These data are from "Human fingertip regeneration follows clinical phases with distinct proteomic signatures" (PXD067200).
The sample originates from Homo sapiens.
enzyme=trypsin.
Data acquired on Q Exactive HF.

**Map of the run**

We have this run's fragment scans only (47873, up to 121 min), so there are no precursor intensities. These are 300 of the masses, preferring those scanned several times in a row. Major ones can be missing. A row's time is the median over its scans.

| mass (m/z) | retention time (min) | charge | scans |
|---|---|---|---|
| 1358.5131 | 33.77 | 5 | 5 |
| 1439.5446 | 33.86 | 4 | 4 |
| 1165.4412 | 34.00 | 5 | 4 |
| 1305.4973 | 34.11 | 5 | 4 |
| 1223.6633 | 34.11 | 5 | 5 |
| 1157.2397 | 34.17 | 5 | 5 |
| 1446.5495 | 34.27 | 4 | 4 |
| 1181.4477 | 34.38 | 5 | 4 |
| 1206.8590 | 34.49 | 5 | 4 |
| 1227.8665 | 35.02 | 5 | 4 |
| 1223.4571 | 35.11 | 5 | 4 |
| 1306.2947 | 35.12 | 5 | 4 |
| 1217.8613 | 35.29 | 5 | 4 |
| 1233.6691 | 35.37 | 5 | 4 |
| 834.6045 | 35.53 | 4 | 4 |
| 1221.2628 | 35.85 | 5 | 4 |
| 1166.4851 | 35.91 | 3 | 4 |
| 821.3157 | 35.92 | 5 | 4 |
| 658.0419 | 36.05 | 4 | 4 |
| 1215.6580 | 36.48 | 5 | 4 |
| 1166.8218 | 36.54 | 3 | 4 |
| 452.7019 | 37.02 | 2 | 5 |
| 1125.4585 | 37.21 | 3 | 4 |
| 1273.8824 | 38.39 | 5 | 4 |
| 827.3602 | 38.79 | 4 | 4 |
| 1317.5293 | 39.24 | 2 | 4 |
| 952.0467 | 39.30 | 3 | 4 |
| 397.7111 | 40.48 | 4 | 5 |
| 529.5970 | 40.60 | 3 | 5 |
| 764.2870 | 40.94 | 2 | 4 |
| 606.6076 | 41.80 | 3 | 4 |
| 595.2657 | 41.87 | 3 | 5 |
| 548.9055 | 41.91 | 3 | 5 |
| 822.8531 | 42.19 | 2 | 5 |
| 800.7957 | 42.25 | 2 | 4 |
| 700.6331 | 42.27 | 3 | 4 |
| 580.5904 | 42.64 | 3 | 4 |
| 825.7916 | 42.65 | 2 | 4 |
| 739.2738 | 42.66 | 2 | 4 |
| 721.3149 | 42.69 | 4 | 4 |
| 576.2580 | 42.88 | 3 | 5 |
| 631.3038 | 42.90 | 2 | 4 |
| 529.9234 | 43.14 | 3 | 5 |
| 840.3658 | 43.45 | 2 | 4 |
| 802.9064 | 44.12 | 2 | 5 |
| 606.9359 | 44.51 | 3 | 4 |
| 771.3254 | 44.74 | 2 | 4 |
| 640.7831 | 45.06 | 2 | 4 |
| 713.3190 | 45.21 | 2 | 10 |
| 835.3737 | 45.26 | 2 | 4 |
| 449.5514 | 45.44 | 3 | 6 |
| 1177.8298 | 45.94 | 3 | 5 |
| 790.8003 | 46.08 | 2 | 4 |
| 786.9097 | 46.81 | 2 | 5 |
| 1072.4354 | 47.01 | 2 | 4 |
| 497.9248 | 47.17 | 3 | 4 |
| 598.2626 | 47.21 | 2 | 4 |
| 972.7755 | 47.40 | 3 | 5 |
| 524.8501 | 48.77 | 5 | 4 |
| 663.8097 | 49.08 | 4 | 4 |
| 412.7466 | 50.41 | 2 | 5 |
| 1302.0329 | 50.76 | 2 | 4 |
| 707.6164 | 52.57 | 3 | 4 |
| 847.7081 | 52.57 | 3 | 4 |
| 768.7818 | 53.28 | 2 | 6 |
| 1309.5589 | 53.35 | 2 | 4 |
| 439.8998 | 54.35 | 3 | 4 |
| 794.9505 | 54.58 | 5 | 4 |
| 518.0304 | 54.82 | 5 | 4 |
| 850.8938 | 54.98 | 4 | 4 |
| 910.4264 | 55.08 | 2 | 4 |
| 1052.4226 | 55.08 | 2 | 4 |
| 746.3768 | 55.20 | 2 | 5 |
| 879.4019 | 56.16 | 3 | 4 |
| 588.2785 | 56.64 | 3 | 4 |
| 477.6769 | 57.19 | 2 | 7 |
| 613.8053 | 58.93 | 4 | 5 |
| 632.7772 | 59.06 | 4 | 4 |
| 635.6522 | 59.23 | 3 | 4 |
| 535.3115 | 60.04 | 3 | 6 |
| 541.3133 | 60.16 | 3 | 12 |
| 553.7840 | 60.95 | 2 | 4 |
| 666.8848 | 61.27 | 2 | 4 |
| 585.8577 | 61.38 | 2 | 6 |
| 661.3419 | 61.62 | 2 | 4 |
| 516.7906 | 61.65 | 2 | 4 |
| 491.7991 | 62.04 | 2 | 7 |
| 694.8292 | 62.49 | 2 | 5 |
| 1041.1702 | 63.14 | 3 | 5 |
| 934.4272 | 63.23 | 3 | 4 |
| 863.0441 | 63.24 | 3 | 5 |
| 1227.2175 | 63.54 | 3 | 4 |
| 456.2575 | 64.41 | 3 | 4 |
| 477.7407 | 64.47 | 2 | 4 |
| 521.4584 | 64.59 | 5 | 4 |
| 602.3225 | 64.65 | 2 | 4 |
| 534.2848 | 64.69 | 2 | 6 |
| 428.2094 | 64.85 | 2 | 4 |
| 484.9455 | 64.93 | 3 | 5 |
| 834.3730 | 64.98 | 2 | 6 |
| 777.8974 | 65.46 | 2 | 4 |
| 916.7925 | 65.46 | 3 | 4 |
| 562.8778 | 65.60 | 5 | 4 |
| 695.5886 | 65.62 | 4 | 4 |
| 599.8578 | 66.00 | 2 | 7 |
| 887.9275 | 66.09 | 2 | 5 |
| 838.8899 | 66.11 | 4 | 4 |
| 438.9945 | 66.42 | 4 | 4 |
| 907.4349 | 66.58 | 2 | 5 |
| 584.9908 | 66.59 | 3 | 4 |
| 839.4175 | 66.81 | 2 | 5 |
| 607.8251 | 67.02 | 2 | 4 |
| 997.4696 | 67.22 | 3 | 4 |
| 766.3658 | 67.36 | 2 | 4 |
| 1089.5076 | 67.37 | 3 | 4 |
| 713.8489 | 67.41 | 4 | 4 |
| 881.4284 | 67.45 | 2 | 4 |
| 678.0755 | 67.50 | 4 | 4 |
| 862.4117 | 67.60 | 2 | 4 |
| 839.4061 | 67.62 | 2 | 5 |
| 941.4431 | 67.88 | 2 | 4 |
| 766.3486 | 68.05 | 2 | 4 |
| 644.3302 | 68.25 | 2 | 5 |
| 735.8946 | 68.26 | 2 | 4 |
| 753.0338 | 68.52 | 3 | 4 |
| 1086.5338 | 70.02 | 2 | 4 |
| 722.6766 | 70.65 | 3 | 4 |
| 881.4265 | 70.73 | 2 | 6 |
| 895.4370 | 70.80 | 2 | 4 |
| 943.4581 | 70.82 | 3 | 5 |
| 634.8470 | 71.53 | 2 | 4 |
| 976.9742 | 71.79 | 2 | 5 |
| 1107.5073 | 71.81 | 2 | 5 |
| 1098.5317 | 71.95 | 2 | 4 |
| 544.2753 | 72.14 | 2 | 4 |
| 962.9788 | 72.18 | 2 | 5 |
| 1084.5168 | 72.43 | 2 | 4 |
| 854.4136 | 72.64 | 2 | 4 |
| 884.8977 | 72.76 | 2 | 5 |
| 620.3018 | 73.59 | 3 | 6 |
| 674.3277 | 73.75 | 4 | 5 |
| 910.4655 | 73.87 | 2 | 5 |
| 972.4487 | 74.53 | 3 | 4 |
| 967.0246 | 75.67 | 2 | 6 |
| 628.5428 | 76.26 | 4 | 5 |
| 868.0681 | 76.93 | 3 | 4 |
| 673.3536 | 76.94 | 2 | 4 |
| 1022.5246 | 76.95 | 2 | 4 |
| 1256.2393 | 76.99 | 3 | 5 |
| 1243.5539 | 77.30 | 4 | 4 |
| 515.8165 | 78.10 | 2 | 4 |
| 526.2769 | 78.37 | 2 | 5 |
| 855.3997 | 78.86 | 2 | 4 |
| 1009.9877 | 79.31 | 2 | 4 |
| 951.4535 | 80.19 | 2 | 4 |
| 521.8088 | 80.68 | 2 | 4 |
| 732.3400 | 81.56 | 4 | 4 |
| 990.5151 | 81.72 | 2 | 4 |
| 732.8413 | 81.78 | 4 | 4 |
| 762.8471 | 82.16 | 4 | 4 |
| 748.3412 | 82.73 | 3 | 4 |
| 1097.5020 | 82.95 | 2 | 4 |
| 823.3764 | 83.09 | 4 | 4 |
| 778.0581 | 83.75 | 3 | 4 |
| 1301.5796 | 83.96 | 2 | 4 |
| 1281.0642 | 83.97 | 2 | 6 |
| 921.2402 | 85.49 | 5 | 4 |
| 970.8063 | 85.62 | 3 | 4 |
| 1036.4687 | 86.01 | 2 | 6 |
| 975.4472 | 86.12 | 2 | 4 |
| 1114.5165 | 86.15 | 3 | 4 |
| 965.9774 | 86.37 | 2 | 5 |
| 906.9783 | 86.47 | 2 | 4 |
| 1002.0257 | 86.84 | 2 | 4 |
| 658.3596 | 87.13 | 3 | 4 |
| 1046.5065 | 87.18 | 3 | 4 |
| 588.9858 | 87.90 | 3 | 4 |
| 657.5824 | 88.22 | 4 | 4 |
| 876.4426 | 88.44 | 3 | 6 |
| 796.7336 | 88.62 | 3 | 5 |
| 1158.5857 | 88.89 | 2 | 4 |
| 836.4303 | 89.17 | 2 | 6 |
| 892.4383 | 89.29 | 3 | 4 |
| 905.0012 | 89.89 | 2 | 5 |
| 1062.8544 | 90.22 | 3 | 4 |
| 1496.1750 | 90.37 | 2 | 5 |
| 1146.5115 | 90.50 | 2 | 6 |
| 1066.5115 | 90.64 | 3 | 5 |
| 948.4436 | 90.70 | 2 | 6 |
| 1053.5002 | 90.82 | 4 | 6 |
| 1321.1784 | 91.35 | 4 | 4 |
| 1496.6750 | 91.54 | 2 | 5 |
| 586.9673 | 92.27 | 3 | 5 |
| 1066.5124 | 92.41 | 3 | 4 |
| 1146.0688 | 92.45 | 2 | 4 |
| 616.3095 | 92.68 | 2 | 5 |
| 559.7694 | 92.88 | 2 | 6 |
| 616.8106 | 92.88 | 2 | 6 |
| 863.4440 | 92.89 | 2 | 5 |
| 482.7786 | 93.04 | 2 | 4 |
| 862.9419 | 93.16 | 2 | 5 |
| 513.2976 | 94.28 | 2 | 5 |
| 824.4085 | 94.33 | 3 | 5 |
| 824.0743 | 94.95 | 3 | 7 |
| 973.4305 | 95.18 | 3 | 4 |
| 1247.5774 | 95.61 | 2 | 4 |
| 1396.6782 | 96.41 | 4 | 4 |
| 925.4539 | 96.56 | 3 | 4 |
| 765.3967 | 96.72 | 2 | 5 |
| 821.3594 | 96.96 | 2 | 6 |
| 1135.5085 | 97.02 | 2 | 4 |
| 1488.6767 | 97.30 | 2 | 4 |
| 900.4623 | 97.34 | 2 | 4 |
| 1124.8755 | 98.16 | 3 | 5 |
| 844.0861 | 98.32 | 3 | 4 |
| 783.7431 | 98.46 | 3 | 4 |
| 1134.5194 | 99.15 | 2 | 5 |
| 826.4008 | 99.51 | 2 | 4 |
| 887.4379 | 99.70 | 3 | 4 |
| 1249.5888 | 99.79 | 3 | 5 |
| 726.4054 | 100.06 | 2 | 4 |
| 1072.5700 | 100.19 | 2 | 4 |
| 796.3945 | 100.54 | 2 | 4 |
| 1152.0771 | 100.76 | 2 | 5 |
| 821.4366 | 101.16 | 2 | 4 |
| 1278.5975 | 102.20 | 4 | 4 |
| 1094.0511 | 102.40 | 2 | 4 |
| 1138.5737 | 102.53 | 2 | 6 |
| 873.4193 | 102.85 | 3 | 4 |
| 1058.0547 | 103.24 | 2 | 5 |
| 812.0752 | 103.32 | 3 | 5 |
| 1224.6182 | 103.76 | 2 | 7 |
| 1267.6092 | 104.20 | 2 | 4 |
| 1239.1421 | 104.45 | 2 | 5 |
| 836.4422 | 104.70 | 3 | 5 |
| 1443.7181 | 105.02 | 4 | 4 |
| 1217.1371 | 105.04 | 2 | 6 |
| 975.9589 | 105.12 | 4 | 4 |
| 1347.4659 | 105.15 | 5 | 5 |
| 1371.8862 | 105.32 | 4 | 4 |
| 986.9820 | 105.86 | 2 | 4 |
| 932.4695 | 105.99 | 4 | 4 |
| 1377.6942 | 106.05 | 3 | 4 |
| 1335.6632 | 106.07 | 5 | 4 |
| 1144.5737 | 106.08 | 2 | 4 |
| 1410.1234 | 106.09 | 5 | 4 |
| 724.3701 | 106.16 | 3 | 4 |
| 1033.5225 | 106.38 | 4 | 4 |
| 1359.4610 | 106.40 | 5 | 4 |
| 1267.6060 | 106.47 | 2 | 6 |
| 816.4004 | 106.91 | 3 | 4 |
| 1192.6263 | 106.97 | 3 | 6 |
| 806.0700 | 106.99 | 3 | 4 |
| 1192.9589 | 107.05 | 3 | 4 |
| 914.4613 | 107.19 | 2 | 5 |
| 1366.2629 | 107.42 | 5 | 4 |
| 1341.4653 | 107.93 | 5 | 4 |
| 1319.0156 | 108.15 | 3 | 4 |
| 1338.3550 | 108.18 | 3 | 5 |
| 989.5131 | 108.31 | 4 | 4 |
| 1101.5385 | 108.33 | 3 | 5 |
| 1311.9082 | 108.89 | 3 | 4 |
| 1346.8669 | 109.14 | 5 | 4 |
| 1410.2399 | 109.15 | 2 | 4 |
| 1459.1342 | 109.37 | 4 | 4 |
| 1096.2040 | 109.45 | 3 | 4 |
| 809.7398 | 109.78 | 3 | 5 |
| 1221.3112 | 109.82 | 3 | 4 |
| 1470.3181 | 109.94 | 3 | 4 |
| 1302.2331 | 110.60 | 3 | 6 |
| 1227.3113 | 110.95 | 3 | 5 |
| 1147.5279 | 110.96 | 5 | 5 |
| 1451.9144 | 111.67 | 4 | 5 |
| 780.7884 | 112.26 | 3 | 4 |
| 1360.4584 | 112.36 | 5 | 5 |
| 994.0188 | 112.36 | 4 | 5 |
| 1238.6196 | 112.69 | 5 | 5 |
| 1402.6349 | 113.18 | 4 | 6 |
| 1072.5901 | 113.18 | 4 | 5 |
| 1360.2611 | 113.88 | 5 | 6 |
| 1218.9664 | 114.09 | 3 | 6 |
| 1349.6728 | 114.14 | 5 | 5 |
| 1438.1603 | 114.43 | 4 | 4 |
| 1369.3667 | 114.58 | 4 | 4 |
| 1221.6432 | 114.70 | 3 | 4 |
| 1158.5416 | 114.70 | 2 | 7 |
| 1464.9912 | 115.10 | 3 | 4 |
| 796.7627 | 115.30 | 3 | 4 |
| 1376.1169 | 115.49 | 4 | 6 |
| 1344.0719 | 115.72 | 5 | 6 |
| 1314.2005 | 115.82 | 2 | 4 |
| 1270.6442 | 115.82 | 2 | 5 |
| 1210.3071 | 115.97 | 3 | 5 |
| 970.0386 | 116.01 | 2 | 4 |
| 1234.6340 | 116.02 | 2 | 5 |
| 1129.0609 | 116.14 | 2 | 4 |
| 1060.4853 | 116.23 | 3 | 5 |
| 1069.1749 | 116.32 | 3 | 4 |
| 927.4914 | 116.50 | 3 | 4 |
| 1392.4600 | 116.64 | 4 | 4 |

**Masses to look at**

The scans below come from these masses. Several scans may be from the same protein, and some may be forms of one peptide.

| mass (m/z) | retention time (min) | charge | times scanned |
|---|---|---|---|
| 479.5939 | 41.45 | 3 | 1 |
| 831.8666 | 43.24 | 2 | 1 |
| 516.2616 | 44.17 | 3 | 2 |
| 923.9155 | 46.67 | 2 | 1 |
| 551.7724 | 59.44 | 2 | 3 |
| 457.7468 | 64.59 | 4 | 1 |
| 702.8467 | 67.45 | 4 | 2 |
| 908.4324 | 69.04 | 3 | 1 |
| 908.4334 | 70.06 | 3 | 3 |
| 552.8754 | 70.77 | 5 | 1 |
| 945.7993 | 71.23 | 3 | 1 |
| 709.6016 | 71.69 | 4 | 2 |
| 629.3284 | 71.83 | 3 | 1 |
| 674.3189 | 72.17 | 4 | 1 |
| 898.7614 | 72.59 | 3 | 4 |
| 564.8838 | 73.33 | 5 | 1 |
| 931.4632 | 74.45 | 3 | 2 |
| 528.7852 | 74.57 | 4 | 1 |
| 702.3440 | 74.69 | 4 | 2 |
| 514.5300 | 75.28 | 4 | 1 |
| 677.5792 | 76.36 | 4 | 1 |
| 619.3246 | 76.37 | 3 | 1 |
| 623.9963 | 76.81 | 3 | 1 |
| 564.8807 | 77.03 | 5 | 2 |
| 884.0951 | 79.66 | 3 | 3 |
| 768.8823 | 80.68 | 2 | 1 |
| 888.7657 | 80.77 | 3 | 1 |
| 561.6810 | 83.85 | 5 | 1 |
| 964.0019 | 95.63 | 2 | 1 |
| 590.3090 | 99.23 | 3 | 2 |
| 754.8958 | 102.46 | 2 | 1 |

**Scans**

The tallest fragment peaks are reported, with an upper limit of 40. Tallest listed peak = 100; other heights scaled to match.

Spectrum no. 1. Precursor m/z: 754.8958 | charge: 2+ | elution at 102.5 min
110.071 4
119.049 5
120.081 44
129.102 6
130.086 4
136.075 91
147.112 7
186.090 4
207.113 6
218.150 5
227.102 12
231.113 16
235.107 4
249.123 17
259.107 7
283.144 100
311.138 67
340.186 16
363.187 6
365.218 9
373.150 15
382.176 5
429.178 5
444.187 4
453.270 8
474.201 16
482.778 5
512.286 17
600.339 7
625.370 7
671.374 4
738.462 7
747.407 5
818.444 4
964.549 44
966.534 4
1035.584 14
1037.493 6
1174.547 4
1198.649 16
Top candidate: YFYAPELLFFAK - confident
Source protein: Albumin (ALB, P02768)
Fragment matches:
147.112: y(1)
218.150: y(2)
365.218: y(3)
512.286: y(4)
625.370: y(5)
964.549: y(8)
482.778: y(8) 2+
1035.584: y(9)
1198.649: y(10)
311.138: b(2)
474.201: b(3)
129.102: y(1)-H2O
130.086: y(1)-NH3
283.144: a(2)
207.113: internal YA-CO
227.102: internal PE
235.107: internal YA
340.186: internal PEL
382.176: internal FYA
453.270: internal PELL
600.339: internal PELLF
747.407: internal PELLFF
120.081: immonium F
136.075: immonium Y

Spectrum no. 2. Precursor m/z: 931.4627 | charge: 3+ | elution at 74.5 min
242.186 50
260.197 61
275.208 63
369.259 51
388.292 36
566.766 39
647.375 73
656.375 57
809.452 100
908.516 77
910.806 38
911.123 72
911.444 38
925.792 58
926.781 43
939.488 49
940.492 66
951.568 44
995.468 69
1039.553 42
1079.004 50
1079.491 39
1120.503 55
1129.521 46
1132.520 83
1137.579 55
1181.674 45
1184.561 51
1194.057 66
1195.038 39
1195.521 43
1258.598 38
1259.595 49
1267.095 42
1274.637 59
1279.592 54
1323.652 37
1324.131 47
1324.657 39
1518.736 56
Top candidate: LVRPEVDVMC[+57.0215]TAFHD[+14.0157]NEETFLKK - likely
Source protein: Albumin (ALB, P02768), if the peptide is right
Fragment matches:
275.208: y(2)
388.292: y(3)
1137.579: y(9)
1274.637: y(10)
369.259: b(3)
809.452: b(7)
908.516: b(8)
1039.553: b(9)
1518.736: b(13)
1079.004: b(18) 2+
1129.521: b(19) 2+
1259.595: b(21) 2+
1323.652: b(22) 2+
1120.503: b(19)-H2O 2+
1194.057: b(20)-H2O 2+
925.792: precursor-NH3 3+
242.186: internal LK

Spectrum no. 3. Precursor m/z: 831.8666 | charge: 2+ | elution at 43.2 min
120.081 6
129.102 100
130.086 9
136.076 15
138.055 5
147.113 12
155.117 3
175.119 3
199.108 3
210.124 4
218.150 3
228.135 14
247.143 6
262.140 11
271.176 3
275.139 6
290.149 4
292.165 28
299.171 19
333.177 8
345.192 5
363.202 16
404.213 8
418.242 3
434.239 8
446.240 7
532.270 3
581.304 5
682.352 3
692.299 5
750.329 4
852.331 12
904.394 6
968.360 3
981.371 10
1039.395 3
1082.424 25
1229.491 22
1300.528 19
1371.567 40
Top candidate: YKAAFTEC[+57.0215]C[+57.0215]QAADK - confident
Source protein: Albumin (ALB, P02768)
Fragment matches:
147.113: y(1)
262.140: y(2)
333.177: y(3)
404.213: y(4)
532.270: y(5)
692.299: y(6)
852.331: y(7)
981.371: y(8)
1082.424: y(9)
1229.491: y(10)
1300.528: y(11)
1371.567: y(12)
750.329: y(13) 2+
292.165: b(2)
363.202: b(3)
434.239: b(4)
581.304: b(5)
682.352: b(6)
129.102: y(1)-H2O
130.086: y(1)-NH3
275.139: b(2)-NH3
345.192: b(3)-H2O
271.176: internal KAA
290.149: internal AAF
418.242: internal KAAF
120.081: immonium F
136.076: immonium Y

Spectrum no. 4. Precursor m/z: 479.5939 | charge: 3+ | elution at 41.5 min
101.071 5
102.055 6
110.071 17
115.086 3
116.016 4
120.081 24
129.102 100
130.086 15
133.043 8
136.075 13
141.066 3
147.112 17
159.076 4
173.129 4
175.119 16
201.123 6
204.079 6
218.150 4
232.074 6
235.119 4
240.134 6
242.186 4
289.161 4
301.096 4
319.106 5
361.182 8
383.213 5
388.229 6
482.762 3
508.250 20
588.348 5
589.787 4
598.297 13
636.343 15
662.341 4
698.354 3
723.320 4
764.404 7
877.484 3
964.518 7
Top candidate: LKC[+57.0215]ASLQKFGER - confident
Source protein: Albumin (ALB, P02768)
Fragment matches:
175.119: y(1)
361.182: y(3)
508.250: y(4)
636.343: y(5)
764.404: y(6)
877.484: y(7)
964.518: y(8)
482.762: y(8) 2+
598.297: y(10) 2+
662.341: y(11) 2+
242.186: b(2)
589.787: y(10)-NH3 2+
301.096: internal C[+57.0215]AS-H2O
319.106: internal C[+57.0215]AS
101.071: immonium Q
102.055: immonium E
120.081: immonium F
133.043: immonium C(cam)

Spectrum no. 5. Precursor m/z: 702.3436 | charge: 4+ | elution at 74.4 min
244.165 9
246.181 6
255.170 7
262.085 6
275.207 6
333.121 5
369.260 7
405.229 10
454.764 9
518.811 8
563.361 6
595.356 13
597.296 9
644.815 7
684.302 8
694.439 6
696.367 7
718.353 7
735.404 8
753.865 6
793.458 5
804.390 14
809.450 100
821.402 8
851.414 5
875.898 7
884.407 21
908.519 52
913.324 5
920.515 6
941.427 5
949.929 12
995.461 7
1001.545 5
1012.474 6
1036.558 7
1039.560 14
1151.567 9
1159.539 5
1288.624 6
Top candidate: LVRPEVDVMC[+57.0215]TAFHDNEET[+27.9949]FLKK - possible; alternatively LVRPEVDVMC[+57.0215]TAFHDNEETFLK[+27.9949]K - unlikely
Positional isomers that this scan does not fully resolve.
Source protein: Albumin (ALB, P02768), if the peptide is right
Fragment matches under the best match:
275.207: y(2)
793.458: y(6)
1151.567: y(9)
1288.624: y(10)
644.815: y(10) 2+
718.353: y(11) 2+
753.865: y(12) 2+
804.390: y(13) 2+
884.407: y(14) 2+
949.929: y(15) 2+
369.260: b(3)
595.356: b(5)
809.450: b(7)
405.229: b(7) 2+
908.519: b(8)
454.764: b(8) 2+
1039.560: b(9)
875.898: y(14)-NH3 2+
262.085: internal C[+57.0215]T
333.121: internal C[+57.0215]TA

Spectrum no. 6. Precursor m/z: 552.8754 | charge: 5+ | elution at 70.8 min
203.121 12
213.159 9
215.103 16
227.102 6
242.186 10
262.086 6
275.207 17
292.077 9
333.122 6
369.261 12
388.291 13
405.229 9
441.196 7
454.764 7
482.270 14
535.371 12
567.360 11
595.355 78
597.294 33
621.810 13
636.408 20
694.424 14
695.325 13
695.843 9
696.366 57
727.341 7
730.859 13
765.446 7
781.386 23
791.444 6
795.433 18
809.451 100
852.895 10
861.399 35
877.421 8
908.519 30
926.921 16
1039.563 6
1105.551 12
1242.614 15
Top candidate: LVRPEVDVMC[+57.0215]TAFHD[-18.0106]NEETFLKK - likely; alternatively LVRPEVDVMC[+57.0215]TAFHDNE[-18.0106]ETFLKK - unlikely
Positional isomers that this scan does not fully resolve.
Source protein: Albumin (ALB, P02768)
Fragment matches under the best match:
275.207: y(2)
388.291: y(3)
636.408: y(5)
765.446: y(6)
1105.551: y(9)
1242.614: y(10)
621.810: y(10) 2+
730.859: y(12) 2+
781.386: y(13) 2+
861.399: y(14) 2+
926.921: y(15) 2+
213.159: b(2)
369.261: b(3)
595.355: b(5)
694.424: b(6)
809.451: b(7)
405.229: b(7) 2+
908.519: b(8)
454.764: b(8) 2+
1039.563: b(9)
852.895: y(14)-NH3 2+
791.444: b(7)-H2O
567.360: a(5)
215.103: internal VD
227.102: internal PE
242.186: internal LK
262.086: internal C[+57.0215]T
292.077: internal MC[+57.0215]
333.122: internal C[+57.0215]TA
441.196: internal PEVD
482.270: internal VRPE

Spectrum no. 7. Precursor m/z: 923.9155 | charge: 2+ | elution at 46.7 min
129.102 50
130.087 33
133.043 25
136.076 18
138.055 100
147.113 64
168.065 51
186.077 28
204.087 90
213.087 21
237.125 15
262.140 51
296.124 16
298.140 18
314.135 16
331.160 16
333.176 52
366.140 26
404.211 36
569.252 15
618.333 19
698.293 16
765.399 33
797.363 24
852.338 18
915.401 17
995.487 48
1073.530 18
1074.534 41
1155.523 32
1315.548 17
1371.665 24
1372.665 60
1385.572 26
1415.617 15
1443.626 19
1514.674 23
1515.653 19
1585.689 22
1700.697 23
Compared with scan 3, the neutral mass is about 184.10 Da heavier. Recurring here: that scan's y(1), y(2), y(3), y(4) and y(7). Shifted by that mass: scan 3's b(4) to 618.333 (b(5) here), b(5) to 765.399 (b(6) here).
Top candidate: RYK[+27.9949]AAFTEC[+57.0215]C[+57.0215]QAADK - probable
Source protein: Albumin (ALB, P02768)
Fragment matches:
147.113: y(1)
262.140: y(2)
333.176: y(3)
404.211: y(4)
852.338: y(7)
618.333: b(5)
765.399: b(6)
995.487: b(8)
1155.523: b(9)
1315.548: b(10)
1443.626: b(11)
1514.674: b(12)
1585.689: b(13)
1700.697: b(14)
129.102: y(1)-H2O
130.087: y(1)-NH3
569.252: b(9)-H2O 2+
1415.617: a(11)
915.401: precursor-NH3 2+
133.043: immonium C(cam)
136.076: immonium Y

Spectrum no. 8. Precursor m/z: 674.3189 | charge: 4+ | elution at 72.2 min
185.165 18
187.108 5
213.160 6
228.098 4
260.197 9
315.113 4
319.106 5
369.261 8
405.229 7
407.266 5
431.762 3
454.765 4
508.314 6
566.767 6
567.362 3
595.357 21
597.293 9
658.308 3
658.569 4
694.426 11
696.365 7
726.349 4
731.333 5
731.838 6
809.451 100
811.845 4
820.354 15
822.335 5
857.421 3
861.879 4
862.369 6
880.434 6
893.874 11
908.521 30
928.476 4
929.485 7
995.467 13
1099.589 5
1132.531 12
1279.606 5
Top candidate: LVRPEVDVM[+15.9949]C[+57.0215]T[+27.9949]AFHDNEETFLK - probable
Source protein: Albumin (ALB, P02768)
Fragment matches:
260.197: y(2)
407.266: y(3)
508.314: y(4)
880.434: y(7)
995.467: y(8)
1132.531: y(9)
566.767: y(9) 2+
1279.606: y(10)
820.354: y(13) 2+
893.874: y(14) 2+
213.160: b(2)
369.261: b(3)
595.357: b(5)
694.426: b(6)
809.451: b(7)
405.229: b(7) 2+
908.521: b(8)
454.765: b(8) 2+
731.333: y(12)-H2O 2+
811.845: y(13)-NH3 2+
861.879: y(14)-CH4SO 2+
185.165: a(2)
567.362: a(5)
731.838: y(12)-H2O 2+ iso1

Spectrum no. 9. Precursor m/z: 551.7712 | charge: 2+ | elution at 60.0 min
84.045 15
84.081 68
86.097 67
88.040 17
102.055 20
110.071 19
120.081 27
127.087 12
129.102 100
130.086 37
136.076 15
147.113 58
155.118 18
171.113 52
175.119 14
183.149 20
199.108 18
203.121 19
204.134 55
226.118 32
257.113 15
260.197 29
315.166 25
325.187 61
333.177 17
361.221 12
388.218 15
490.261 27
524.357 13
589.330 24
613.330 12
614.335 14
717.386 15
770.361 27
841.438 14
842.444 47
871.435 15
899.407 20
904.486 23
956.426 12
Top candidate: [+27.9949]-LDELRDEGK - probable
Source protein: Albumin (ALB, P02768)
Fragment matches:
147.113: y(1)
204.134: y(2)
333.177: y(3)
717.386: y(6)
257.113: b(2)
770.361: b(6)
899.407: b(7)
956.426: b(8)
129.102: y(1)-H2O
130.086: y(1)-NH3
315.166: y(3)-H2O
84.045: immonium E-H2O
84.081: immonium K-NH3
86.097: immonium L/I
88.040: immonium D
102.055: immonium E

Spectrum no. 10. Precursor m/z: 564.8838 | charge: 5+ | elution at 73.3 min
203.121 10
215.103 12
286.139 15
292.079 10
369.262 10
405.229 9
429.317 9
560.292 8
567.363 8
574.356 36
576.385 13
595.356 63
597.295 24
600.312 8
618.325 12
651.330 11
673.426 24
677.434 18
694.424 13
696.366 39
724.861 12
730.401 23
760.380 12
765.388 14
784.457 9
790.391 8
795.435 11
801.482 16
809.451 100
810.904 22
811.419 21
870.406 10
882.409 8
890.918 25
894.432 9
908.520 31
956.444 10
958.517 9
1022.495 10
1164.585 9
Top candidate: LVRPEVDVMC[+57.0215]TAFHDNEETFLK[+42.0470]K - unlikely
Source protein: Albumin (ALB, P02768), if the peptide is right
Fragment matches:
811.419: y(13) 2+
369.262: b(3)
595.356: b(5)
694.424: b(6)
809.451: b(7)
405.229: b(7) 2+
908.520: b(8)
567.363: a(5)

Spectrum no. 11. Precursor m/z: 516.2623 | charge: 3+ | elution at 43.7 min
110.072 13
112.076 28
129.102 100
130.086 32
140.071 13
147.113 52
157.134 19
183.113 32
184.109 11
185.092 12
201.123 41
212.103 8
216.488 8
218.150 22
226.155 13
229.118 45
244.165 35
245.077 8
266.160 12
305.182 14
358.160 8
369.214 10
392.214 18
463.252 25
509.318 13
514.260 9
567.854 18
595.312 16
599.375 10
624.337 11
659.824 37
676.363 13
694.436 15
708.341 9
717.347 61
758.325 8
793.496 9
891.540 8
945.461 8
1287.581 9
Top candidate: LDELRDEGK[+27.9949]ASSAK - probable
Source protein: Albumin (ALB, P02768)
Fragment matches:
147.113: y(1)
218.150: y(2)
305.182: y(3)
392.214: y(4)
463.252: y(5)
676.363: y(7)
595.312: y(11) 2+
717.347: y(13) 2+
229.118: b(2)
358.160: b(3)
129.102: y(1)-H2O
130.086: y(1)-NH3
708.341: y(13)-H2O 2+
201.123: a(2)
245.077: internal DE
514.260: internal DELR

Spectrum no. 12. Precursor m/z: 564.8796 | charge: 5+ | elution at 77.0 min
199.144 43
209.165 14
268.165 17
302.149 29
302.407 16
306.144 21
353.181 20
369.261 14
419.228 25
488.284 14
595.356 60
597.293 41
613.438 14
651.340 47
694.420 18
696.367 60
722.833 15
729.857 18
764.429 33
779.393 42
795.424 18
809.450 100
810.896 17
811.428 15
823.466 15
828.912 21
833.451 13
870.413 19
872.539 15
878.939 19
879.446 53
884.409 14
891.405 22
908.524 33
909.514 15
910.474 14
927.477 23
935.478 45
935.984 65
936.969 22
Top candidate: no confident match

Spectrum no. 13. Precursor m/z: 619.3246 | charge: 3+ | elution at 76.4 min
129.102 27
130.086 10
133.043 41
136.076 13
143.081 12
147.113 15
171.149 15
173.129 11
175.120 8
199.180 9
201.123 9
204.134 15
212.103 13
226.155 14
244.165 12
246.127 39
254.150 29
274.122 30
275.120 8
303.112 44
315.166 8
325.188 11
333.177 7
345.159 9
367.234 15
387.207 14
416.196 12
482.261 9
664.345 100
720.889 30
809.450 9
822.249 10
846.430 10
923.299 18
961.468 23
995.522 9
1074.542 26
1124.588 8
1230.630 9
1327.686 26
Compared with scan 9, the neutral mass is about 753.42 Da heavier. Recurring here: that scan's y(1), y(2) and y(3).
Top candidate: AAC[+57.0215]LLPK[+27.9949]LDELRDEGK - probable
Source protein: Albumin (ALB, P02768)
Fragment matches:
147.113: y(1)
204.134: y(2)
333.177: y(3)
846.430: y(7)
1074.542: y(9)
1230.630: y(10)
1327.686: y(11)
664.345: y(11) 2+
720.889: y(12) 2+
143.081: b(2)
303.112: b(3)
416.196: b(4)
129.102: y(1)-H2O
130.086: y(1)-NH3
315.166: y(3)-H2O
275.120: a(3)
226.155: internal PK[+27.9949]-CO
246.127: internal C[+57.0215]L-CO
254.150: internal PK[+27.9949]
274.122: internal C[+57.0215]L
345.159: internal AC[+57.0215]L
367.234: internal LPK[+27.9949]
387.207: internal C[+57.0215]LL
482.261: internal PK[+27.9949]LD
133.043: immonium C(cam)

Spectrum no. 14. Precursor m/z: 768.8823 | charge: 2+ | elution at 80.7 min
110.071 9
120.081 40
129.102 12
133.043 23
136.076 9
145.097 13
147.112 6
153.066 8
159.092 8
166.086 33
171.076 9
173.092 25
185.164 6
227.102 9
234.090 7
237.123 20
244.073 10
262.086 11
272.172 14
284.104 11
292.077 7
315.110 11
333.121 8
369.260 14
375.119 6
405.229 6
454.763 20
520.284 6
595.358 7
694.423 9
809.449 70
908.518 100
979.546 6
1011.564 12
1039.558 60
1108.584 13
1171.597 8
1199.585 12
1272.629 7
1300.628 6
Compared with scan 8, the neutral mass is about 1157.50 Da lighter. Recurring here: scan 8's b(3), b(5), b(6), b(7), b(7) 2+, b(8) and b(8) 2+.
Top candidate: LVRPEVDVMC[+57.0215]TAF - confident
Source protein: Albumin (ALB, P02768)
Fragment matches:
166.086: y(1)
237.123: y(2)
369.260: b(3)
595.358: b(5)
694.423: b(6)
809.449: b(7)
405.229: b(7) 2+
908.518: b(8)
454.763: b(8) 2+
1039.558: b(9)
520.284: b(9) 2+
1199.585: b(10)
1300.628: b(11)
185.164: a(2)
1011.564: a(9)
1171.597: a(10)
145.097: internal TA-CO
173.092: internal TA
227.102: internal PE
234.090: internal C[+57.0215]T-CO
244.073: internal C[+57.0215]T-H2O
262.086: internal C[+57.0215]T
292.077: internal MC[+57.0215]
315.110: internal C[+57.0215]TA-H2O
333.121: internal C[+57.0215]TA
120.081: immonium F
133.043: immonium C(cam)

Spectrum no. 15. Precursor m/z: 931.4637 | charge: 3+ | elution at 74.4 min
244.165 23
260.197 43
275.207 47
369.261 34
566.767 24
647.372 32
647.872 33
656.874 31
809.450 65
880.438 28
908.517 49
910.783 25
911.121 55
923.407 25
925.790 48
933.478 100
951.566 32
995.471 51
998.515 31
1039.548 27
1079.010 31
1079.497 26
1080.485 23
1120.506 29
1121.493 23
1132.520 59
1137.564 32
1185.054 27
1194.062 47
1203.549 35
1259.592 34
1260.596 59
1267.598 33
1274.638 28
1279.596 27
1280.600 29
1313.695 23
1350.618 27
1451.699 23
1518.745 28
Top candidate: LVRPEVDVMC[+57.0215]TAFHD[+14.0157]NEETFLKK - unlikely
Source protein: Albumin (ALB, P02768), if the peptide is right
Fragment matches:
275.207: y(2)
1137.564: y(9)
1274.638: y(10)
369.261: b(3)
809.450: b(7)
908.517: b(8)
1039.548: b(9)
1518.745: b(13)
1259.592: b(21) 2+
1203.549: y(20)-H2O 2+
1120.506: b(19)-H2O 2+
925.790: precursor-NH3 3+

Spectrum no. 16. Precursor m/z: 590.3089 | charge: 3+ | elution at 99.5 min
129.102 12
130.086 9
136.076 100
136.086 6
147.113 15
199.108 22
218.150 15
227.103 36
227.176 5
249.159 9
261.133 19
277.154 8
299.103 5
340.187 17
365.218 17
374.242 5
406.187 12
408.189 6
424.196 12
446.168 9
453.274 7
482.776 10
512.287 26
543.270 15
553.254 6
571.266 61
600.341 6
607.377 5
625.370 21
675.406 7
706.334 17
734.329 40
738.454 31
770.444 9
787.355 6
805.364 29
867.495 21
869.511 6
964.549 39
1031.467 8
Against scan 1, the neutral mass is about 260.13 Da heavier. The peaks in common include scan 1's y(1), y(2), y(3), y(4), y(5), y(8) and y(8) 2+. Shifted by that mass: that scan's b(2) to 571.266 (b(4) here), b(3) to 734.329 (b(5) here).
Top candidate: [+26.0157]-HPYFYAPELLFFAK - probable
Source protein: Albumin (ALB, P02768)
Fragment matches:
147.113: y(1)
218.150: y(2)
365.218: y(3)
512.287: y(4)
625.370: y(5)
738.454: y(6)
867.495: y(7)
964.549: y(8)
482.776: y(8) 2+
261.133: b(2)
424.196: b(3)
571.266: b(4)
734.329: b(5)
805.364: b(6)
1031.467: b(8)
129.102: y(1)-H2O
130.086: y(1)-NH3
406.187: b(3)-H2O
553.254: b(4)-H2O
787.355: b(6)-H2O
136.086: a(1)
543.270: a(4)
706.334: a(5)
199.108: internal PE-CO
227.103: internal PE
227.176: internal LL
340.187: internal PEL
374.242: internal LLF
408.189: internal PYF
600.341: internal PELLF
136.076: immonium Y

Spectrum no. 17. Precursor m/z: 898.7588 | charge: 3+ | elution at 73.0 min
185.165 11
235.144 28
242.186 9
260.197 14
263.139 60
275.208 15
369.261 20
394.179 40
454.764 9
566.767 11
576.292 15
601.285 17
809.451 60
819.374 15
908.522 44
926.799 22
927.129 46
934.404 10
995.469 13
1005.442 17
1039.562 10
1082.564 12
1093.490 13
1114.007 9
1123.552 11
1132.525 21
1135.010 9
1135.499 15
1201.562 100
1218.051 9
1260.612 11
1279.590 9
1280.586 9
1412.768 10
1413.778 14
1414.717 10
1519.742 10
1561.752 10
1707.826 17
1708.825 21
Top candidate: LVRPEVDVM[+15.9949]C[+57.0215]T[+27.9949]AFHDNEETFLK - possible
Source protein: Albumin (ALB, P02768), if the peptide is right
Fragment matches:
260.197: y(2)
995.469: y(8)
1132.525: y(9)
566.767: y(9) 2+
1279.590: y(10)
369.261: b(3)
809.451: b(7)
908.522: b(8)
454.764: b(8) 2+
242.186: y(2)-H2O
934.404: y(15)-H2O 2+
1135.499: b(19)-H2O 2+
185.165: a(2)
1280.586: y(10) iso1

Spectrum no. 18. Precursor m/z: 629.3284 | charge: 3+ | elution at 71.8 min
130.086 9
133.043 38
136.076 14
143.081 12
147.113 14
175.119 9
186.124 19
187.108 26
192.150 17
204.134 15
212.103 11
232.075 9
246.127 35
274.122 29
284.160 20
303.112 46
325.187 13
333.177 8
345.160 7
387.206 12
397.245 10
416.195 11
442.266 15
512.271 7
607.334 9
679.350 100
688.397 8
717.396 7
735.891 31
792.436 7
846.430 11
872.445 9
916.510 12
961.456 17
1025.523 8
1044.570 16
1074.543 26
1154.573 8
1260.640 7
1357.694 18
Against scan 13, this peptide measures about 30.01 Da heavier. The peaks in common include scan 13's b(2), b(3), b(4), y(1), y(2), y(3), y(7) and y(9). Moved by the same mass, divided by the ion's charge: that scan's y(10) to 1260.640, y(11) to 1357.694, y(11) 2+ to 679.350, y(12) 2+ to 735.891.
Top candidate: AAC[+57.0215]LLPK[+58.0055]LDELRDEGK - likely
Source protein: Albumin (ALB, P02768), if the peptide is right
Fragment matches:
147.113: y(1)
204.134: y(2)
333.177: y(3)
846.430: y(7)
961.456: y(8)
1074.543: y(9)
1260.640: y(10)
1357.694: y(11)
679.350: y(11) 2+
735.891: y(12) 2+
792.436: y(13) 2+
872.445: y(14) 2+
143.081: b(2)
303.112: b(3)
416.195: b(4)
130.086: y(1)-NH3
186.124: y(2)-H2O
187.108: y(2)-NH3
232.075: internal AC[+57.0215]
246.127: internal C[+57.0215]L-CO
274.122: internal C[+57.0215]L
284.160: internal PK[+58.0055]
345.160: internal AC[+57.0215]L
387.206: internal C[+57.0215]LL
397.245: internal LPK[+58.0055]
512.271: internal PK[+58.0055]LD
133.043: immonium C(cam)

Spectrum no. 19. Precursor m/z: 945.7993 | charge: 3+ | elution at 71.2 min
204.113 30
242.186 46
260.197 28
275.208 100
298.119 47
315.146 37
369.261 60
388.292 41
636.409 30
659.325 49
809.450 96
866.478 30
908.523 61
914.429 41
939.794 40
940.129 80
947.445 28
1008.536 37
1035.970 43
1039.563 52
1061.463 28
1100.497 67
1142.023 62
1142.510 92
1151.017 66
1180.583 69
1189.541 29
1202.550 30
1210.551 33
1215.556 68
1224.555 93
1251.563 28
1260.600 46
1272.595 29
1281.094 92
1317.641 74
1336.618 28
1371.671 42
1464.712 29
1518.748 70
Relative to scan 14, the neutral mass is about 1298.63 Da heavier. Shared peaks include scan 14's b(3), b(7), b(8) and b(9). Moved by the same mass: that scan's y(1) to 1464.712 (y(11) here).
Top candidate: LVRPEVDVMC[+57.0215]TAFHD[+57.0215]NEETFLKK - likely; alternatively LVRPEVDVMC[+57.0215]TAFH[+57.0215]DNEETFLKK - unlikely
Positional isomers that this scan does not fully resolve.
Source protein: Albumin (ALB, P02768)
Fragment matches under the best match:
275.208: y(2)
388.292: y(3)
636.409: y(5)
1008.536: y(8)
1180.583: y(9)
1317.641: y(10)
659.325: y(10) 2+
1464.712: y(11)
369.261: b(3)
809.450: b(7)
908.523: b(8)
1039.563: b(9)
1371.671: b(12)
1518.748: b(13)
914.429: b(15) 2+
1035.970: b(17) 2+
1100.497: b(18) 2+
1151.017: b(19) 2+
1224.555: b(20) 2+
1281.094: b(21) 2+
1142.023: b(19)-H2O 2+
1142.510: b(19)-NH3 2+
1215.556: b(20)-H2O 2+
1336.618: b(22)-NH3 2+
939.794: precursor-H2O 3+
940.129: precursor-NH3 3+
242.186: internal LK

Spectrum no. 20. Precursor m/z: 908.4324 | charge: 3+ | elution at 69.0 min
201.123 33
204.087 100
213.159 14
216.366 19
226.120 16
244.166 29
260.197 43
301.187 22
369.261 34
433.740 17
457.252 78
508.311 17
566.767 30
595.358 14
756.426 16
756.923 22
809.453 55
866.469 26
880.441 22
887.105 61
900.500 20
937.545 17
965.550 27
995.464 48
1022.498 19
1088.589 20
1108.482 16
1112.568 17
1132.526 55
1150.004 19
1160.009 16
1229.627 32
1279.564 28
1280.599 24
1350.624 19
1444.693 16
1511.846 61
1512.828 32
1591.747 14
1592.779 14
Against scan 8, the neutral mass is about 29.03 Da heavier. The peaks in common include that scan's b(3), b(5), y(2), y(4), y(7), y(8), y(9) and y(9) 2+.
Top candidate: LVRPEVD[+57.0215]VM[+15.9949]C[+57.0215]TAFHDNEETFLK - likely
Source protein: Albumin (ALB, P02768), if the peptide is right
Fragment matches:
260.197: y(2)
508.311: y(4)
880.441: y(7)
995.464: y(8)
1132.526: y(9)
566.767: y(9) 2+
1350.624: y(11)
213.159: b(2)
369.261: b(3)
595.358: b(5)
866.469: b(7)
433.740: b(7) 2+
965.550: b(8)
1112.568: b(9)
1444.693: b(12)
1591.747: b(13)
1108.482: b(18) 2+
1150.004: b(19)-H2O 2+
937.545: a(8)

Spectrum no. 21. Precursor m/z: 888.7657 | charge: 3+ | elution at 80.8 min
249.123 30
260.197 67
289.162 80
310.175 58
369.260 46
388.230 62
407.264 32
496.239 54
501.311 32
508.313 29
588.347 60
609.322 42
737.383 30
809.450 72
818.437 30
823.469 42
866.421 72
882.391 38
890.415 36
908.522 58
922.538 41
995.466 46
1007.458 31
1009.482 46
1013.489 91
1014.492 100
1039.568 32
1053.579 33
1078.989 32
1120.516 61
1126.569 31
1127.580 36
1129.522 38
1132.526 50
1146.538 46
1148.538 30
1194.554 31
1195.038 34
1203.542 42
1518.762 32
Top candidate: LVRPEVDVMC[+57.0215]TAFHDNEE[+14.0157]TFLK - unlikely
Source protein: Albumin (ALB, P02768), if the peptide is right
Fragment matches:
260.197: y(2)
407.264: y(3)
508.313: y(4)
1009.482: y(8)
1146.538: y(9)
369.260: b(3)
809.450: b(7)
908.522: b(8)
1039.568: b(9)
1518.762: b(13)
1007.458: b(17) 2+
1078.989: b(18) 2+
1129.522: b(19) 2+
496.239: y(8)-H2O 2+
1120.516: b(19)-H2O 2+

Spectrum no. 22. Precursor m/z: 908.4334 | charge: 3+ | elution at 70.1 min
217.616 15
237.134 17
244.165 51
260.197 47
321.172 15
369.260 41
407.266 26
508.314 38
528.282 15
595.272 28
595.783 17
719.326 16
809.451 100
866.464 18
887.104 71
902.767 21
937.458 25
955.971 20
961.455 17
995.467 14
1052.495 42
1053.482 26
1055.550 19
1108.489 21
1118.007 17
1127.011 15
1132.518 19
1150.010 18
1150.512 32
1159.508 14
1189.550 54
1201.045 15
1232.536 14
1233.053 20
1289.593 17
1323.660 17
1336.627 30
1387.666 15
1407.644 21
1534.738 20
Top candidate: LVRPEVDVM[+15.9949]C[+57.0215]TAFHDNE[+57.0215]ETFLK - unlikely; alternatively LVRPEVDVM[+15.9949]C[+57.0215]TAFHDNEE[+57.0215]TFLK - unlikely; alternatively LVRPEVDVM[+15.9949]C[+57.0215]TAFH[+57.0215]DNEETFLK - unlikely
Positional isomers that this scan does not fully resolve.
Source protein: Albumin (ALB, P02768), if the peptide is right
Fragment matches under the best match:
260.197: y(2)
407.266: y(3)
508.314: y(4)
937.458: y(7)
1052.495: y(8)
1189.550: y(9)
595.272: y(9) 2+
1336.627: y(10)
1407.644: y(11)
369.260: b(3)
809.451: b(7)
1055.550: b(9)
528.282: b(9) 2+
1387.666: b(12)
1534.738: b(13)
1108.489: b(18) 2+
1232.536: b(20) 2+
1150.010: b(19)-H2O 2+
1150.512: b(19)-NH3 2+
887.104: precursor-CH4SO 3+
902.767: precursor-NH3 3+

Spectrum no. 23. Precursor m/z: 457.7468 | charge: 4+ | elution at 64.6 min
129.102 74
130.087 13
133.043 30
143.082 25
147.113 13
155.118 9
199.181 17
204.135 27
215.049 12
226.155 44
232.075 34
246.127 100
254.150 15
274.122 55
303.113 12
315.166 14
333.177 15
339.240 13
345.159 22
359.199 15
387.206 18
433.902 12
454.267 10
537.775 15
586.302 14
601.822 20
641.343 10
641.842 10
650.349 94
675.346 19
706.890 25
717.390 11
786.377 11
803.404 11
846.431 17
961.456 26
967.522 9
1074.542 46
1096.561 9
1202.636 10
Against scan 13, the neutral mass is about 27.99 Da lighter. Shared peaks include that scan's b(2), b(3), y(1), y(2), y(3), y(7) and y(9). Moved by the same mass, divided by the ion's charge: scan 13's y(10) to 1202.636, y(11) 2+ to 650.349, y(12) 2+ to 706.890.
Top candidate: AAC[+57.0215]LLPKLDELRDEGK - confident
Source protein: Albumin (ALB, P02768)
Fragment matches:
147.113: y(1)
204.135: y(2)
333.177: y(3)
717.390: y(6)
359.199: y(6) 2+
846.431: y(7)
961.456: y(8)
1074.542: y(9)
537.775: y(9) 2+
1202.636: y(10)
601.822: y(10) 2+
650.349: y(11) 2+
433.902: y(11) 3+
706.890: y(12) 2+
143.082: b(2)
303.113: b(3)
129.102: y(1)-H2O
130.087: y(1)-NH3
315.166: y(3)-H2O
641.343: y(11)-H2O 2+
641.842: y(11)-NH3 2+
226.155: internal PK
232.075: internal AC[+57.0215]
246.127: internal C[+57.0215]L-CO
274.122: internal C[+57.0215]L
339.240: internal LPK
345.159: internal AC[+57.0215]L
387.206: internal C[+57.0215]LL
454.267: internal PKLD
133.043: immonium C(cam)

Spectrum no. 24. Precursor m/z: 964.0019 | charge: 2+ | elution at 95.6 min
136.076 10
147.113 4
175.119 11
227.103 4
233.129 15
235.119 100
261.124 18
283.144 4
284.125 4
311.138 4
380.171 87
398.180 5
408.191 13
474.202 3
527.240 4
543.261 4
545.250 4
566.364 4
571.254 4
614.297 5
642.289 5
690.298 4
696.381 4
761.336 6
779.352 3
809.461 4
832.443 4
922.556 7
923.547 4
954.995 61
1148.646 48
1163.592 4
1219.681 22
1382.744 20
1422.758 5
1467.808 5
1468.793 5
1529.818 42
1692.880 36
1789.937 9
Top candidate: HPYFYAPELLFFAK[+27.9949]R - probable
Source protein: Albumin (ALB, P02768)
Fragment matches:
175.119: y(1)
696.381: y(5)
809.461: y(6)
922.556: y(7)
1148.646: y(9)
1219.681: y(10)
1382.744: y(11)
1529.818: y(12)
1692.880: y(13)
1789.937: y(14)
235.119: b(2)
398.180: b(3)
545.250: b(4)
779.352: b(6)
380.171: b(3)-H2O
527.240: b(4)-H2O
690.298: b(5)-H2O
761.336: b(6)-H2O
954.995: precursor-H2O 2+
227.103: internal PE
233.129: internal PY-CO
261.124: internal PY
283.144: internal YF-CO
311.138: internal YF
408.191: internal PYF
474.202: internal YFY
571.254: internal PYFY
642.289: internal PYFYA
136.076: immonium Y

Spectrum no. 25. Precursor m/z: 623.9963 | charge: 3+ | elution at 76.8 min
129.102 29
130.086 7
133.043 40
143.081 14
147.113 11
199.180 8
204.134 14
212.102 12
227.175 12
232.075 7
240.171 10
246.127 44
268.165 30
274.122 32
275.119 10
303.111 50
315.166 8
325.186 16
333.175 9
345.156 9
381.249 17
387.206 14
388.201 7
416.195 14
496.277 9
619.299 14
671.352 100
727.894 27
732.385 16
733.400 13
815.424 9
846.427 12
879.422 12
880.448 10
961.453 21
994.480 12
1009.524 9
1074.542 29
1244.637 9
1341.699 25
Against scan 23, this peptide measures about 42.01 Da heavier. The peaks in common include scan 23's b(2), b(3), y(1), y(2), y(3), y(7), y(8) and y(9). Moved by the same mass, divided by the ion's charge: that scan's y(10) to 1244.637, y(11) 2+ to 671.352, y(12) 2+ to 727.894.
Top candidate: AAC[+57.0215]LLPK[+42.0106]LDELRDEGK - probable
Source protein: Albumin (ALB, P02768)
Fragment matches:
147.113: y(1)
204.134: y(2)
333.175: y(3)
846.427: y(7)
961.453: y(8)
1074.542: y(9)
1244.637: y(10)
1341.699: y(11)
671.352: y(11) 2+
727.894: y(12) 2+
143.081: b(2)
303.111: b(3)
416.195: b(4)
129.102: y(1)-H2O
130.086: y(1)-NH3
315.166: y(3)-H2O
275.119: a(3)
388.201: a(4)
199.180: internal LL-CO
227.175: internal LL
232.075: internal AC[+57.0215]
240.171: internal PK[+42.0106]-CO
246.127: internal C[+57.0215]L-CO
268.165: internal PK[+42.0106]
274.122: internal C[+57.0215]L
345.156: internal AC[+57.0215]L
381.249: internal LPK[+42.0106]
387.206: internal C[+57.0215]LL
496.277: internal PK[+42.0106]LD
133.043: immonium C(cam)

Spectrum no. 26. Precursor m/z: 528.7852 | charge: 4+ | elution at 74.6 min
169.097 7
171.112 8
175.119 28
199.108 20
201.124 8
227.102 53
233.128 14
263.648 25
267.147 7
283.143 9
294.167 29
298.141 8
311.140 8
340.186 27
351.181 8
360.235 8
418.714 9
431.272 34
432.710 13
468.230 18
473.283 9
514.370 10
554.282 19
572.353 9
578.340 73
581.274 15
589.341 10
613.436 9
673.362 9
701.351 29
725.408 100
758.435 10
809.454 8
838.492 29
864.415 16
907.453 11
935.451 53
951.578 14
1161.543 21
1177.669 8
Top candidate: RHPYFYAPELLFFAK[+57.0215]R - probable
Source protein: Albumin (ALB, P02768)
Fragment matches:
175.119: y(1)
360.235: y(2)
431.272: y(3)
578.340: y(4)
725.408: y(5)
838.492: y(6)
951.578: y(7)
1177.669: y(9)
589.341: y(9) 2+
294.167: b(2)
554.282: b(4)
701.351: b(5)
351.181: b(5) 2+
864.415: b(6)
432.710: b(6) 2+
935.451: b(7)
468.230: b(7) 2+
1161.543: b(9)
581.274: b(9) 2+
907.453: a(7)
169.097: internal AP
199.108: internal PE-CO
227.102: internal PE
283.143: internal YF-CO
298.141: internal APE
311.140: internal YF
340.186: internal PEL

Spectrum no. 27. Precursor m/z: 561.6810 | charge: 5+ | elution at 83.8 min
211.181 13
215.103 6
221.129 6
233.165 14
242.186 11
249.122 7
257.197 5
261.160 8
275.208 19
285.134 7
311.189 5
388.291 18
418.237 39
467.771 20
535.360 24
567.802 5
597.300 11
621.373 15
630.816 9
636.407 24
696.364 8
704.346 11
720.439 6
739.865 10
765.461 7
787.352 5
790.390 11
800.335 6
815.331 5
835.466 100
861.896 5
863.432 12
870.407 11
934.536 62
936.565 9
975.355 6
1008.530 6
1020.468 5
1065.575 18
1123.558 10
Top candidate: [+26.0157]-LVRPEVDVMC[+57.0215]TAFHDNEETFLKK - probable
Source protein: Albumin (ALB, P02768)
Fragment matches:
275.208: y(2)
388.291: y(3)
535.360: y(4)
636.407: y(5)
1008.530: y(8)
1123.558: y(9)
630.816: y(10) 2+
704.346: y(11) 2+
739.865: y(12) 2+
790.390: y(13) 2+
870.407: y(14) 2+
621.373: b(5)
311.189: b(5) 2+
720.439: b(6)
835.466: b(7)
418.237: b(7) 2+
934.536: b(8)
467.771: b(8) 2+
1065.575: b(9)
1020.468: b(17) 2+
257.197: y(2)-H2O
861.896: y(14)-NH3 2+
211.181: a(2)
215.103: internal VD
221.129: internal TF-CO
233.165: internal FL-CO
242.186: internal LK
249.122: internal TF
261.160: internal FL
285.134: internal FH

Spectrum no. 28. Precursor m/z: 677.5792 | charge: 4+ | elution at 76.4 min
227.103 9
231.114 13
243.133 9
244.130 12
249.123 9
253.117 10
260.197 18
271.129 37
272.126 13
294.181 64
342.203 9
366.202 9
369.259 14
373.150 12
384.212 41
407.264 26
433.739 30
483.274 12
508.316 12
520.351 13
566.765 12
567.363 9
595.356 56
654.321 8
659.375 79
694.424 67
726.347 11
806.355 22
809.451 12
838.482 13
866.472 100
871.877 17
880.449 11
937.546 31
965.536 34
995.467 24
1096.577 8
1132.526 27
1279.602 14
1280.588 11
Against scan 14, this peptide measures about 1170.54 Da heavier. The peaks in common include scan 14's b(3), b(5) and b(6).
Top candidate: LVRPEVD[+57.0215]VMC[+57.0215]TAFHDNEETFLK - probable
Source protein: Albumin (ALB, P02768)
Fragment matches:
260.197: y(2)
407.264: y(3)
508.316: y(4)
880.449: y(7)
995.467: y(8)
1132.526: y(9)
566.765: y(9) 2+
1279.602: y(10)
726.347: y(12) 2+
806.355: y(13) 2+
871.877: y(14) 2+
369.259: b(3)
595.356: b(5)
694.424: b(6)
866.472: b(7)
433.739: b(7) 2+
965.536: b(8)
483.274: b(8) 2+
1096.577: b(9)
567.363: a(5)
838.482: a(7)
937.546: a(8)
227.103: internal PE
231.114: internal VM
244.130: internal VD[+57.0215]-CO
249.123: internal TF
272.126: internal VD[+57.0215]

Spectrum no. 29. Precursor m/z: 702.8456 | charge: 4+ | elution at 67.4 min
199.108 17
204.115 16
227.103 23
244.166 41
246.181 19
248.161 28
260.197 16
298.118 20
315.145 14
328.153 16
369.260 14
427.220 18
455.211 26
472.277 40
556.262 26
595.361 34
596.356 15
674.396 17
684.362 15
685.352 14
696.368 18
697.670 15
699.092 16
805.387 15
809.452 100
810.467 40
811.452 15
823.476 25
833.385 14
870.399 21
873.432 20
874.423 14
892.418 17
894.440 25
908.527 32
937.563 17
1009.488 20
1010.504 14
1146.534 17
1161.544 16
Top candidate: no confident match

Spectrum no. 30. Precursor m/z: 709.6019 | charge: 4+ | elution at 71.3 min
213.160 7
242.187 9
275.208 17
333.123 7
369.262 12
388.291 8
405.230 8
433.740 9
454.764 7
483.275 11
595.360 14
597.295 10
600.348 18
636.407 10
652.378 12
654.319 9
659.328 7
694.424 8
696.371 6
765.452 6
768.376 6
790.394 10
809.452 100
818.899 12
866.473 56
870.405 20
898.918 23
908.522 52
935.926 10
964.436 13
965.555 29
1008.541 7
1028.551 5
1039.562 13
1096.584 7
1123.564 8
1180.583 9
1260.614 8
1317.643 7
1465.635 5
Top candidate: no reliable match

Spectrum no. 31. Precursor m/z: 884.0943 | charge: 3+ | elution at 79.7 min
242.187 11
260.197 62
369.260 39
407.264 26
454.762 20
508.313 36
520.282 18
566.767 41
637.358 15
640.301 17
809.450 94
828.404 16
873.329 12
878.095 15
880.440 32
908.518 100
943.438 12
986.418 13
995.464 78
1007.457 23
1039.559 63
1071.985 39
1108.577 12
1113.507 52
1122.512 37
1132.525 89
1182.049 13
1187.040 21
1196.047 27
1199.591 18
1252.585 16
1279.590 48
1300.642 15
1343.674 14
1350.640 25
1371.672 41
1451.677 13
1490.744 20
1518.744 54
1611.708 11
Compared with scan 28, the neutral mass is about 57.03 Da lighter. Shared peaks include that scan's y(2), y(3), y(4), y(7), y(8), y(9), y(9) 2+ and y(10). Shifted by that mass, divided by the ion's charge: that scan's b(7) to 809.450, b(8) to 908.518, b(8) 2+ to 454.762, b(9) to 1039.559.
Top candidate: LVRPEVDVMC[+57.0215]TAFHDNEETFLK - confident
Source protein: Albumin (ALB, P02768)
Fragment matches:
260.197: y(2)
407.264: y(3)
508.313: y(4)
637.358: y(5)
880.440: y(7)
995.464: y(8)
1132.525: y(9)
566.767: y(9) 2+
1279.590: y(10)
640.301: y(10) 2+
1350.640: y(11)
1451.677: y(12)
1611.708: y(13)
369.260: b(3)
809.450: b(7)
908.518: b(8)
454.762: b(8) 2+
1039.559: b(9)
520.282: b(9) 2+
1199.591: b(10)
1300.642: b(11)
1371.672: b(12)
1518.744: b(13)
828.404: b(14) 2+
1007.457: b(17) 2+
1071.985: b(18) 2+
1122.512: b(19) 2+
1196.047: b(20) 2+
1252.585: b(21) 2+
242.187: y(2)-H2O
1113.507: b(19)-H2O 2+
1187.040: b(20)-H2O 2+
1343.674: a(12)
1490.744: a(13)
878.095: precursor-H2O 3+

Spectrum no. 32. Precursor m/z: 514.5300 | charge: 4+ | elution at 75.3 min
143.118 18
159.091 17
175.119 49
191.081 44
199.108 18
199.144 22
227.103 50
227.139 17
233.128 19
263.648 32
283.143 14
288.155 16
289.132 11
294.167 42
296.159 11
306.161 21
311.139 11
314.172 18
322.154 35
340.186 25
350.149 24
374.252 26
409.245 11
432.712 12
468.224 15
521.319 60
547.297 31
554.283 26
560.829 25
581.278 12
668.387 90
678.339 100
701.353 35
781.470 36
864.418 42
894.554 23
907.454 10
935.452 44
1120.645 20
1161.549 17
Relative to scan 26, the neutral mass is about 57.02 Da lighter. Recurring here: that scan's b(5), b(6), b(6) 2+, b(7), b(7) 2+, b(9), b(9) 2+ and y(1). Moved by the same mass: scan 26's y(3) to 374.252, y(4) to 521.319, y(5) to 668.387, y(6) to 781.470, y(7) to 894.554.
Top candidate: RHPYFYAPELLFFAKR - confident
Source protein: Albumin (ALB, P02768)
Fragment matches:
175.119: y(1)
374.252: y(3)
521.319: y(4)
668.387: y(5)
781.470: y(6)
894.554: y(7)
1120.645: y(9)
560.829: y(9) 2+
294.167: b(2)
554.283: b(4)
701.353: b(5)
864.418: b(6)
432.712: b(6) 2+
935.452: b(7)
468.224: b(7) 2+
1161.549: b(9)
581.278: b(9) 2+
907.454: a(7)
199.108: internal PE-CO
227.103: internal PE
283.143: internal YF-CO
311.139: internal YF
340.186: internal PEL

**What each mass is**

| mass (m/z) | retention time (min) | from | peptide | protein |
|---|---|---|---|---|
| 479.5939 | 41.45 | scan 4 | LKC[+57.0215]ASLQKFGER | ALB |
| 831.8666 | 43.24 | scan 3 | YKAAFTEC[+57.0215]C[+57.0215]QAADK | ALB |
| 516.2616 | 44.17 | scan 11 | LDELRDEGK[+27.9949]ASSAK | ALB |
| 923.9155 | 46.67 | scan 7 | RYK[+27.9949]AAFTEC[+57.0215]C[+57.0215]QAADK | ALB |
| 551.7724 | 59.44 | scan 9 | [+27.9949]-LDELRDEGK | ALB |
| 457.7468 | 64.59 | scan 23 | AAC[+57.0215]LLPKLDELRDEGK | ALB |
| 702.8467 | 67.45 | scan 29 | unlabelled | - |
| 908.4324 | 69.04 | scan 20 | LVRPEVD[+57.0215]VM[+15.9949]C[+57.0215]TAFHDNEETFLK (uncertain) | ALB, if the peptide is right |
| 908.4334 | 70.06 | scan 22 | LVRPEVDVM[+15.9949]C[+57.0215]TAFHDNE[+57.0215]ETFLK (only a guess) | ALB, if the peptide is right |
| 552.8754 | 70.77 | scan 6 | LVRPEVDVMC[+57.0215]TAFHD[-18.0106]NEETFLKK (site uncertain) | ALB |
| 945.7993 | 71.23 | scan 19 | LVRPEVDVMC[+57.0215]TAFHD[+57.0215]NEETFLKK (site uncertain) | ALB |
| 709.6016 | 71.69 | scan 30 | unlabelled | - |
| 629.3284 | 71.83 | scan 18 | AAC[+57.0215]LLPK[+58.0055]LDELRDEGK (uncertain) | ALB, if the peptide is right |
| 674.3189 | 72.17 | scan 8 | LVRPEVDVM[+15.9949]C[+57.0215]T[+27.9949]AFHDNEETFLK | ALB |
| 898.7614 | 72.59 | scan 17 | LVRPEVDVM[+15.9949]C[+57.0215]T[+27.9949]AFHDNEETFLK (only a guess) | ALB, if the peptide is right |
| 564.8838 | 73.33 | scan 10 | LVRPEVDVMC[+57.0215]TAFHDNEETFLK[+42.0470]K (only a guess) | ALB, if the peptide is right |
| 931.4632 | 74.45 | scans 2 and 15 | LVRPEVDVMC[+57.0215]TAFHD[+14.0157]NEETFLKK (uncertain) | ALB, if the peptide is right |
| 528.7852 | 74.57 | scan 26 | RHPYFYAPELLFFAK[+57.0215]R | ALB |
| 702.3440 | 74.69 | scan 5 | LVRPEVDVMC[+57.0215]TAFHDNEET[+27.9949]FLKK (uncertain) | ALB, if the peptide is right |
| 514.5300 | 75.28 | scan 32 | RHPYFYAPELLFFAKR | ALB |
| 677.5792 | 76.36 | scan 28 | LVRPEVD[+57.0215]VMC[+57.0215]TAFHDNEETFLK | ALB |
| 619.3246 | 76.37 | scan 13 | AAC[+57.0215]LLPK[+27.9949]LDELRDEGK | ALB |
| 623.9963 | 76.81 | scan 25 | AAC[+57.0215]LLPK[+42.0106]LDELRDEGK | ALB |
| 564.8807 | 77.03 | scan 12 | unlabelled | - |
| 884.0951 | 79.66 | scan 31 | LVRPEVDVMC[+57.0215]TAFHDNEETFLK | ALB |
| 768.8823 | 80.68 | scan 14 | LVRPEVDVMC[+57.0215]TAF | ALB |
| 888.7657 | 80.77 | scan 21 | LVRPEVDVMC[+57.0215]TAFHDNEE[+14.0157]TFLK (only a guess) | ALB, if the peptide is right |
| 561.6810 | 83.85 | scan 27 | [+26.0157]-LVRPEVDVMC[+57.0215]TAFHDNEETFLKK | ALB |
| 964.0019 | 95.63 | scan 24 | HPYFYAPELLFFAK[+27.9949]R | ALB |
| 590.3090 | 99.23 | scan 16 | [+26.0157]-HPYFYAPELLFFAK | ALB |
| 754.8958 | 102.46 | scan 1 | YFYAPELLFFAK | ALB |

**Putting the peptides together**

- Scans 1, 3, 4, 6, 7, 8, 9, 11, 13, 14, 16, 19, 23, 24, 25, 26, 27, 28, 31 and 32: 13 peptides of Albumin (ALB, P02768). These scans cover residues 139-161, 169-219 and 222-233 of its 609 residues. Scans 2, 5, 10, 15, 17, 18, 20, 21 and 22 may belong here too.